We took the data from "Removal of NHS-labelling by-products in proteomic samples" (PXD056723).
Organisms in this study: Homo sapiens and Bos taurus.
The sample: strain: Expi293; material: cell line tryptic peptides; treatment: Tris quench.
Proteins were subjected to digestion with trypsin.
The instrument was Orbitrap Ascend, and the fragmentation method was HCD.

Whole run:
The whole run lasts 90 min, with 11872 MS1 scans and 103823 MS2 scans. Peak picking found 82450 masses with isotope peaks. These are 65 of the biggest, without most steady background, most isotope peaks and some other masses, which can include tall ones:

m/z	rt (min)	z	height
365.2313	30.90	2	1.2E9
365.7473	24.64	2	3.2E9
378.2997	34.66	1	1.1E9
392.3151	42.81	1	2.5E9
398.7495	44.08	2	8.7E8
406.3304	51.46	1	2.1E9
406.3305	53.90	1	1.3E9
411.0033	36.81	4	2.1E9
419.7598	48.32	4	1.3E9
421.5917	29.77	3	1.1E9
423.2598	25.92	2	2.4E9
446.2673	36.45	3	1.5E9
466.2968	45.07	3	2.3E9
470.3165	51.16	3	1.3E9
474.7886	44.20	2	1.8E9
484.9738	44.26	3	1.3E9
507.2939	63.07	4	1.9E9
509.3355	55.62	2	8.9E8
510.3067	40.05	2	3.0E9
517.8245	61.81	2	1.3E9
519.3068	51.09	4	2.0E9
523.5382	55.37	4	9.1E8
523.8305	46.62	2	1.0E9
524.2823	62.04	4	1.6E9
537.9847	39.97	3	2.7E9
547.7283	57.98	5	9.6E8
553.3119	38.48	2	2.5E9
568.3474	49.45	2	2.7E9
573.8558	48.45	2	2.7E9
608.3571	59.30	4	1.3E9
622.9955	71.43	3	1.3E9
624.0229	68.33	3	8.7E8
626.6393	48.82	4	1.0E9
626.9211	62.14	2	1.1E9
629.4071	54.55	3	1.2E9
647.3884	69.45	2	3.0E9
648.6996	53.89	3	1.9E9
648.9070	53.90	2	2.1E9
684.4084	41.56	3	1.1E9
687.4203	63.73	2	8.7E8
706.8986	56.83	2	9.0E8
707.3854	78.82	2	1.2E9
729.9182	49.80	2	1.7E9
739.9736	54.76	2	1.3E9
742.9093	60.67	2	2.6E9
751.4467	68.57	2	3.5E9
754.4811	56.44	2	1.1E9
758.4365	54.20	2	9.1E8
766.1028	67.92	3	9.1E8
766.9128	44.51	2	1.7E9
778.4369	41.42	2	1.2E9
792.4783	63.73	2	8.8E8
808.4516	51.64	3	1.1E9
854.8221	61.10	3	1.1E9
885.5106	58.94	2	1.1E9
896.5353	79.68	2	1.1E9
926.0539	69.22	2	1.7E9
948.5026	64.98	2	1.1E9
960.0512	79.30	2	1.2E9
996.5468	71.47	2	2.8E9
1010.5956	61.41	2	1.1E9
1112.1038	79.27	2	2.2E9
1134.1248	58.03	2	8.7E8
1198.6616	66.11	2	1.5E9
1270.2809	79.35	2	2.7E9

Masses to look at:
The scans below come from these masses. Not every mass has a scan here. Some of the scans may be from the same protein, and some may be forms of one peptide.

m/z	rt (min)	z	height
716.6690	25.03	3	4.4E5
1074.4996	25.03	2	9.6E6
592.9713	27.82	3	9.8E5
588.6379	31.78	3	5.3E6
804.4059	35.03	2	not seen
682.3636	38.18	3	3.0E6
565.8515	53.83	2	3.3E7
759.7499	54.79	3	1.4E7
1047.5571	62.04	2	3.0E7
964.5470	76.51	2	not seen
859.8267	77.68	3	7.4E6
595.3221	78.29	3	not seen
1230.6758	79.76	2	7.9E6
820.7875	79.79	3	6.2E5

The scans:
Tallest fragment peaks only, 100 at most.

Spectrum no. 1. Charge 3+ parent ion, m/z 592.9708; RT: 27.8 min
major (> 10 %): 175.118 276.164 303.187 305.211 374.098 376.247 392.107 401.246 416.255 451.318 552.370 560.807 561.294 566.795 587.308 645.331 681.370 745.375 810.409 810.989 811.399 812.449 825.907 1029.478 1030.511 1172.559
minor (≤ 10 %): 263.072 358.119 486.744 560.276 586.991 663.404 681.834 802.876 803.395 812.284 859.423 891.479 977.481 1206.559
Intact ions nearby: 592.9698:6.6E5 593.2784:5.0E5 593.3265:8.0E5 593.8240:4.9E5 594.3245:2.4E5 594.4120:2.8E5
Ions assigned: 175.118 (y1), 416.255 (y3), 645.331 (y5), 859.423 (y7), 1172.559 (y10), 303.187 (b3²⁺), 566.795 (b8²⁺), 745.375 (b11²⁺), 587.308 (p-NH3³⁺)
Putative peptide: (+304.21)-SGRPSEVDNDQLR
Reliability: very high

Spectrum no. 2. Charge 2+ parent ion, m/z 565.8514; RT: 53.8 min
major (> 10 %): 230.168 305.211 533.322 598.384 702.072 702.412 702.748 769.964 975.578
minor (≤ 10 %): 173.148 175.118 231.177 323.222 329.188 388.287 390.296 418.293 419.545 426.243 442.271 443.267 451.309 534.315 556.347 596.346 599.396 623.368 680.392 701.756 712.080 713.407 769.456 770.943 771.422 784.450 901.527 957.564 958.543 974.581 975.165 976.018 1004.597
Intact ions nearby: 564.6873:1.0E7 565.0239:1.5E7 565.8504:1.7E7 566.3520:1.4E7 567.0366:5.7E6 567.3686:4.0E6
Ions assigned: 175.118 (y1), 329.188 (y3), 442.271 (y4), 598.384 (y5), 713.407 (y6), 418.293 (b1), 533.322 (b2), 390.296 (a1), 305.211 (tag ion)
Putative peptide: (+304.21)-LDRLGPR
Reliability: moderate

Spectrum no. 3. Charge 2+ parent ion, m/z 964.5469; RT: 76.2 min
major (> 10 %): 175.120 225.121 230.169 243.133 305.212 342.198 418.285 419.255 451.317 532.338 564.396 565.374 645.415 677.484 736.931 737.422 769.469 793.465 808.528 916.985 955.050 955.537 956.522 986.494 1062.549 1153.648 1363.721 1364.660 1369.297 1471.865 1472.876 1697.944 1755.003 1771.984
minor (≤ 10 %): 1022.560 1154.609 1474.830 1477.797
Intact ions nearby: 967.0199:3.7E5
Ions assigned: none
Putative peptide: unknown

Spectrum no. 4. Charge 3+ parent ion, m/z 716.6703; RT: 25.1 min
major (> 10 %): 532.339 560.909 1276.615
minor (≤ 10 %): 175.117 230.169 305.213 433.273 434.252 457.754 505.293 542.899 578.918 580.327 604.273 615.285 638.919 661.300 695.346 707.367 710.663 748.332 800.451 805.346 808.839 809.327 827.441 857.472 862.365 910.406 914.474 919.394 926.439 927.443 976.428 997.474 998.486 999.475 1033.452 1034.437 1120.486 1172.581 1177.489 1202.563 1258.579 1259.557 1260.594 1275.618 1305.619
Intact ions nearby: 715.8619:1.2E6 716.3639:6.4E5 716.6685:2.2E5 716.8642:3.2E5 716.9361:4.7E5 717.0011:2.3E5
Ions assigned: 175.117 (y1), 604.273 (y8), 661.300 (y9), 748.332 (y10), 805.346 (y11), 862.365 (y12), 919.394 (y13), 976.428 (y14), 1033.452 (y15), 1120.486 (y16), 1177.489 (y17), 808.839 (y24²⁺), 433.273 (b1), 532.339 (b2), 800.451 (b6), 857.472 (b7), 1172.581 (b12), 710.663 (p-H2O³⁺), 305.213 (tag ion)
Putative peptide: (+304.21)-QVPGGGGGGGSGGGGGSGGGGSGGGR
Reliability: very high

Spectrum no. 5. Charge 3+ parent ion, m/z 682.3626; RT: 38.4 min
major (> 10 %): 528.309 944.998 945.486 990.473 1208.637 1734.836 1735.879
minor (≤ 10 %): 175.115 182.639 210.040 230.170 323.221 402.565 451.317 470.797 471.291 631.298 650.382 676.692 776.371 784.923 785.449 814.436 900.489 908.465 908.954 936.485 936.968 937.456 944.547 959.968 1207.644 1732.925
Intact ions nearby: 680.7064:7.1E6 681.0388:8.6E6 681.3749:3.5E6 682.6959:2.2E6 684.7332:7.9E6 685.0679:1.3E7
Ions assigned: 451.317 (y1), 470.797 (y5²⁺), 528.309 (y6²⁺), 784.923 (y11²⁺), 776.371 (b5), 990.473 (b7), 631.298 (b9²⁺), 676.692 (p-NH3³⁺)
Putative peptide: (+304.21)-GDNNAVDDRGLYK(+304.21)
Reliability: very high

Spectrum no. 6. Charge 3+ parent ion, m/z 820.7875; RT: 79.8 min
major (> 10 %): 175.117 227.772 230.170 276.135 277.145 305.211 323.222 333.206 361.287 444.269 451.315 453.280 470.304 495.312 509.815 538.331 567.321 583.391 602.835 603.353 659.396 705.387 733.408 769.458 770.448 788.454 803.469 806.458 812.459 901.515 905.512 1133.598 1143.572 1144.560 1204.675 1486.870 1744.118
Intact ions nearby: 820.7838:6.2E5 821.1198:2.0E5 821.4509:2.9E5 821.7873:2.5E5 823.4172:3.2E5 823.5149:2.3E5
Ions assigned: 175.117 (y1), 470.304 (y4), 583.391 (y5), 769.458 (y6), 1143.572 (y9), 806.458 (b4), 1204.675 (b8), 453.280 (y4-NH3), 788.454 (b4-H2O), 305.211 (tag ion)
Putative peptide: (+304.21)-TLWTVLDAIDQMWLPVVR
Reliability: high

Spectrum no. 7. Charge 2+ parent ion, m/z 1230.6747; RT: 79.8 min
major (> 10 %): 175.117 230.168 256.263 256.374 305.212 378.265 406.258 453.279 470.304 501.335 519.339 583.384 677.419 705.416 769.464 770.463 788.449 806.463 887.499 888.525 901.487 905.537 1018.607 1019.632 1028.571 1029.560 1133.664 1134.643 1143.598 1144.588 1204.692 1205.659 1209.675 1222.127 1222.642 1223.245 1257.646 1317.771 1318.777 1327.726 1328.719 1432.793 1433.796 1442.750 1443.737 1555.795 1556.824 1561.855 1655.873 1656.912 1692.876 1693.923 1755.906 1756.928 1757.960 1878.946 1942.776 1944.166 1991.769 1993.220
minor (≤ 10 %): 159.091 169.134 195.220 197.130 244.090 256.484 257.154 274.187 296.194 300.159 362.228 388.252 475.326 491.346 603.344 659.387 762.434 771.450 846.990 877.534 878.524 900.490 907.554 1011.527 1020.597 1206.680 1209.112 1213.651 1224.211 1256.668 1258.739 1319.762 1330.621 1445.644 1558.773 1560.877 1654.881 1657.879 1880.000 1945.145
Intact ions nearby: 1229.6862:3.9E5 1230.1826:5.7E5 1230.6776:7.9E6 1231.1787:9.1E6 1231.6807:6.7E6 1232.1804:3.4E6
Same neutral mass as scan 6, in a different charge state and at about the same time. Shared peaks include scan 6's b4, b8, y1, y4, y5 and y6.
Ions assigned: 175.117 (y1), 274.187 (y2), 470.304 (y4), 583.384 (y5), 769.464 (y6), 900.490 (y7), 1028.571 (y8), 1143.598 (y9), 1256.668 (y10), 1327.726 (y11), 1442.750 (y12), 1555.795 (y13), 1654.881 (y14), 1755.906 (y15), 406.258 (b1), 519.339 (b2), 705.416 (b3), 806.463 (b4), 905.537 (b5), 1018.607 (b6), 1133.664 (b7), 1204.692 (b8), 1317.771 (b9), 1432.793 (b10), 1560.877 (b11), 257.154 (y2-NH3), 453.279 (y4-NH3), 1011.527 (y8-NH3), 501.335 (b2-H2O), 788.449 (b4-H2O), 378.265 (a1), 491.346 (a2), 677.419 (a3), 877.534 (a5), 244.090 (int DQ), 296.194 (int PVV), 159.091 (imm W), 305.212 (tag ion), 1318.777 (b9 iso1), 1433.796 (b10 iso1)
Putative peptide: (+304.21)-TLWTVLDAIDQMWLPVVR
Reliability: very high

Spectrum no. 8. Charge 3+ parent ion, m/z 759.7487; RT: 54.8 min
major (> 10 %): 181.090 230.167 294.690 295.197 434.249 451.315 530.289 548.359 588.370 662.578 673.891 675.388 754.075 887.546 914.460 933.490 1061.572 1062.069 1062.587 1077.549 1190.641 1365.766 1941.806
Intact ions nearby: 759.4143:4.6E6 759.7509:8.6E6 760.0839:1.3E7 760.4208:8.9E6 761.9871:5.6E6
Ions assigned: 451.315 (y1), 588.370 (y2), 294.690 (y2²⁺), 434.249 (b1), 675.388 (b3), 933.490 (b5), 1077.549 (b7), 1190.641 (b8), 754.075 (p-NH3³⁺)
Putative peptide: (+304.21)-ELQEESGLTVDALHK(+304.21)
Reliability: very high

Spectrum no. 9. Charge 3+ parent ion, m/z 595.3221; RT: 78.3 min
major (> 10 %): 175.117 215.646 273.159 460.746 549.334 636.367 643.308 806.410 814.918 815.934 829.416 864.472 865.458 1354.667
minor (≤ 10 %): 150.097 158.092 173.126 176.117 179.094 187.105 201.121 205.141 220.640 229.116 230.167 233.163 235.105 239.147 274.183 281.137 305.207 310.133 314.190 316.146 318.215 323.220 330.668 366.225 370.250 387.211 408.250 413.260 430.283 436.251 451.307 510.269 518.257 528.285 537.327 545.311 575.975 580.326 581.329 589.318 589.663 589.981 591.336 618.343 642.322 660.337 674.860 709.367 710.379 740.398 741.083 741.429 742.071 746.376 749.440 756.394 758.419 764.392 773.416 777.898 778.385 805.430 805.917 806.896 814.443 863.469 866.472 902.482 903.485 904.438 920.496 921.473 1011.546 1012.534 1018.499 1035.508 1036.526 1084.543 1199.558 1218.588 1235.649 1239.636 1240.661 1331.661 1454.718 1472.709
Ions assigned: 175.117 (y1), 430.283 (y3), 215.646 (y3²⁺), 545.311 (y4), 273.159 (y4²⁺), 660.337 (y5), 330.668 (y5²⁺), 773.416 (y6), 387.211 (y6²⁺), 920.496 (y7), 460.746 (y7²⁺), 1035.508 (y8), 518.257 (y8²⁺), 1235.649 (y10), 674.860 (y11²⁺), 436.251 (b1), 549.334 (b2), 636.367 (b3), 749.440 (b4), 864.472 (b5), 1011.546 (b6), 1239.636 (b8), 1354.667 (b9), 805.430 (b11²⁺), 158.092 (y1-NH3), 314.190 (y2-NH3), 413.260 (y3-NH3), 528.285 (y4-NH3), 642.322 (y5-H2O), 643.308 (y5-NH3), 756.394 (y6-NH3), 902.482 (y7-H2O), 1018.499 (y8-NH3), 1218.588 (y10-NH3), 1331.661 (y11-NH3), 618.343 (b3-H2O), 408.250 (a1), 589.318 (p-H2O³⁺), 173.126 (int LS-CO), 201.121 (int LS), 229.116 (int LD), 316.146 (int SLD)
Putative peptide: (+304.21)-MLSLDFLDDVRR
Reliability: very high

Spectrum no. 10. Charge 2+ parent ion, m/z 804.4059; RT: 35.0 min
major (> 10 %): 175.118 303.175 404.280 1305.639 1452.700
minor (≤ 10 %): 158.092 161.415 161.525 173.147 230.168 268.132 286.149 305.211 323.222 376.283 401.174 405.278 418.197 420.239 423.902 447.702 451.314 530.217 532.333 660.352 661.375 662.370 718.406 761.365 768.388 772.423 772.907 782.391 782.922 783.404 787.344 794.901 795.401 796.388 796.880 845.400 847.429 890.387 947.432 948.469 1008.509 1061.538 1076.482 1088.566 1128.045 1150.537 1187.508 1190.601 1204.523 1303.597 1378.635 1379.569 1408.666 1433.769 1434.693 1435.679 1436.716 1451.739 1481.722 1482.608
Ions assigned: 175.118 (y1), 303.175 (y3), 418.197 (y4), 761.365 (y7), 947.432 (y9), 1076.482 (y10), 1204.523 (y11), 404.280 (b1), 532.333 (b2), 661.375 (b3), 718.406 (b4), 847.429 (b5), 948.469 (b6), 1190.601 (b8), 1305.639 (b9), 158.092 (y1-NH3), 286.149 (y3-NH3), 401.174 (y4-NH3), 530.217 (y5-NH3), 1187.508 (y11-NH3), 376.283 (a1), 795.401 (p-H2O²⁺), 305.211 (tag ion)
Putative peptide: (+304.21)-VQEGETIEDGAR
Reliability: very high

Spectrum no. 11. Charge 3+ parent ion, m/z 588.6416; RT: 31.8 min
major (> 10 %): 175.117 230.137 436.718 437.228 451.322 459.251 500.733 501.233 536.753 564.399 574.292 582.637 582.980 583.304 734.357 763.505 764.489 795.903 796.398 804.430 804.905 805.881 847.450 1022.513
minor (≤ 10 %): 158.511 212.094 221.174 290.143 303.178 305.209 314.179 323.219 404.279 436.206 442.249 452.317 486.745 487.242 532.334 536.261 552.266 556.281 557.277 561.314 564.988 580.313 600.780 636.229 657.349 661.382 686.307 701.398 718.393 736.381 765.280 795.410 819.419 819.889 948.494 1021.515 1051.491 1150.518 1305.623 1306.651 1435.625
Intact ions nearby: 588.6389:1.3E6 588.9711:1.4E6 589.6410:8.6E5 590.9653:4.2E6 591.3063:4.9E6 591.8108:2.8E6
Against scan 10, this peptide measures about 156.11 Da heavier. Shared peaks include scan 10's b1, b2, b3, b4, b9 and y1. Moved by the same mass: scan 10's y4 to 574.292 (y5 here).
Ions assigned: 175.117 (y1), 230.137 (y4²⁺), 574.292 (y5), 459.251 (y8²⁺), 552.266 (y10²⁺), 404.279 (b1), 532.334 (b2), 661.382 (b3), 718.393 (b4), 847.450 (b5), 948.494 (b6), 1305.623 (b9), 795.410 (b12²⁺), 442.249 (y4-NH3), 556.281 (y5-H2O), 557.277 (y5-NH3), 686.307 (y6-NH3), 582.637 (p-H2O³⁺), 582.980 (p-NH3³⁺), 305.209 (tag ion)
Putative peptide: (+304.21)-VQEGETIEDGARR
Reliability: very high

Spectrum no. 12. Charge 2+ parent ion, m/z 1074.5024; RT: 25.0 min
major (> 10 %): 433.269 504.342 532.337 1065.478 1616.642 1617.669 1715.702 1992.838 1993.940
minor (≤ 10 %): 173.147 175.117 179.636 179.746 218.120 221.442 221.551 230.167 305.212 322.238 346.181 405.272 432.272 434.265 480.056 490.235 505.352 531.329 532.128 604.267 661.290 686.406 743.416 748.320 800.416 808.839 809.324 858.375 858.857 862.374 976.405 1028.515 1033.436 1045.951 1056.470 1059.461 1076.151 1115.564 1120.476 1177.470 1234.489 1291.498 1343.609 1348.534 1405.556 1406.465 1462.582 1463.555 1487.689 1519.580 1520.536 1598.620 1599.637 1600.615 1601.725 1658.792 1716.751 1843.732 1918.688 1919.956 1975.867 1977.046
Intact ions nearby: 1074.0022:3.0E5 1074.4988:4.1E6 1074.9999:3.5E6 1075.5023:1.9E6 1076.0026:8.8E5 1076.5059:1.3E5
Same neutral mass as scan 4, in a different charge state and at about the same time. Shared peaks include that scan's y8, y9, y10, y12, y15, y16, y17 and y24²⁺.
Ions assigned: 175.117 (y1), 346.181 (y4), 490.235 (y6), 604.267 (y8), 661.290 (y9), 748.320 (y10), 862.374 (y12), 976.405 (y14), 1033.436 (y15), 1120.476 (y16), 1177.470 (y17), 1234.489 (y18), 1291.498 (y19), 1348.534 (y20), 1405.556 (y21), 1462.582 (y22), 1519.580 (y23), 1616.642 (y24), 808.839 (y24²⁺), 1715.702 (y25), 858.375 (y25²⁺), 433.269 (b1), 532.337 (b2), 686.406 (b4), 743.416 (b5), 1028.515 (b10), 1115.564 (b11), 1487.689 (b17), 1601.725 (b19), 1658.792 (b20), 1598.620 (y24-H2O), 1599.637 (y24-NH3), 405.272 (a1), 504.342 (a2), 1065.478 (p-H2O²⁺), 305.212 (tag ion)
Putative peptide: (+304.21)-QVPGGGGGGGSGGGGGSGGGGSGGGR
Reliability: very high

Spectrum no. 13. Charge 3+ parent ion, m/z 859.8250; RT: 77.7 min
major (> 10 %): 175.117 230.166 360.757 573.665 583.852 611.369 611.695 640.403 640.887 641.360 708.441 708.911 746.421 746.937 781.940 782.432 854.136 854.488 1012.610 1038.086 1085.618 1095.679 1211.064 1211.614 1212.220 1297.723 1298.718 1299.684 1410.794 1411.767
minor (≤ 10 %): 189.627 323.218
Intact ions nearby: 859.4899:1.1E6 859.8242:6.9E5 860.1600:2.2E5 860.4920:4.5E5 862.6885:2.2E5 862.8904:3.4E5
Ions assigned: 175.117 (y1), 1085.618 (y9), 1297.723 (y11), 1410.794 (y12), 583.852 (b5²⁺), 640.403 (b6²⁺), 1298.718 (y11 iso1)
Putative peptide: (+304.21)-NSLK(+304.21)DLPDVQELITQVR isolated at M+1
Reliability: moderate

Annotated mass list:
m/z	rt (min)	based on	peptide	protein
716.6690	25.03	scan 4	(+304.21)-QVPGGGGGGGSGGGGGSGGGGSGGGR	SRP68
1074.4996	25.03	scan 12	(+304.21)-QVPGGGGGGGSGGGGGSGGGGSGGGR	SRP68
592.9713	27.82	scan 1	(+304.21)-SGRPSEVDNDQLR	SETMAR
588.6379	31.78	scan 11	(+304.21)-VQEGETIEDGARR	NUDT1
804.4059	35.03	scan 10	(+304.21)-VQEGETIEDGAR	NUDT1
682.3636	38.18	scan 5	(+304.21)-GDNNAVDDRGLYK(+304.21)	SEC11A (or a close relative)
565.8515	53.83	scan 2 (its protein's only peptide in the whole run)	(+304.21)-LDRLGPR (uncertain)	MLXIP, if the peptide is right (rests on one peptide)
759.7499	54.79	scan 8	(+304.21)-ELQEESGLTVDALHK(+304.21)	NUDT1
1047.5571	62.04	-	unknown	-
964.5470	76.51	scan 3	unknown	-
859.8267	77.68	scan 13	(+304.21)-NSLK(+304.21)DLPDVQELITQVR isolated at M+1 (uncertain)	SRP68, if the peptide is right
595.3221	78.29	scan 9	(+304.21)-MLSLDFLDDVRR	SEC11A
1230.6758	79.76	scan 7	(+304.21)-TLWTVLDAIDQMWLPVVR	PGAM1 (or a close relative)
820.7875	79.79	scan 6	(+304.21)-TLWTVLDAIDQMWLPVVR	PGAM1 (or a close relative)

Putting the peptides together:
- Scans 5 and 9: 2 peptides of Signal peptidase complex catalytic subunit SEC11A (SEC11A, P67812). These scans cover residues 1-12 and 115-127 of its 179 residues. 1 of the peptides could also come from a close relative.
- Scans 8, 10 and 11: 3 peptides of Oxidized purine nucleoside triphosphate hydrolase (NUDT1, P36639). These scans cover residues 39-66 of its 156 residues.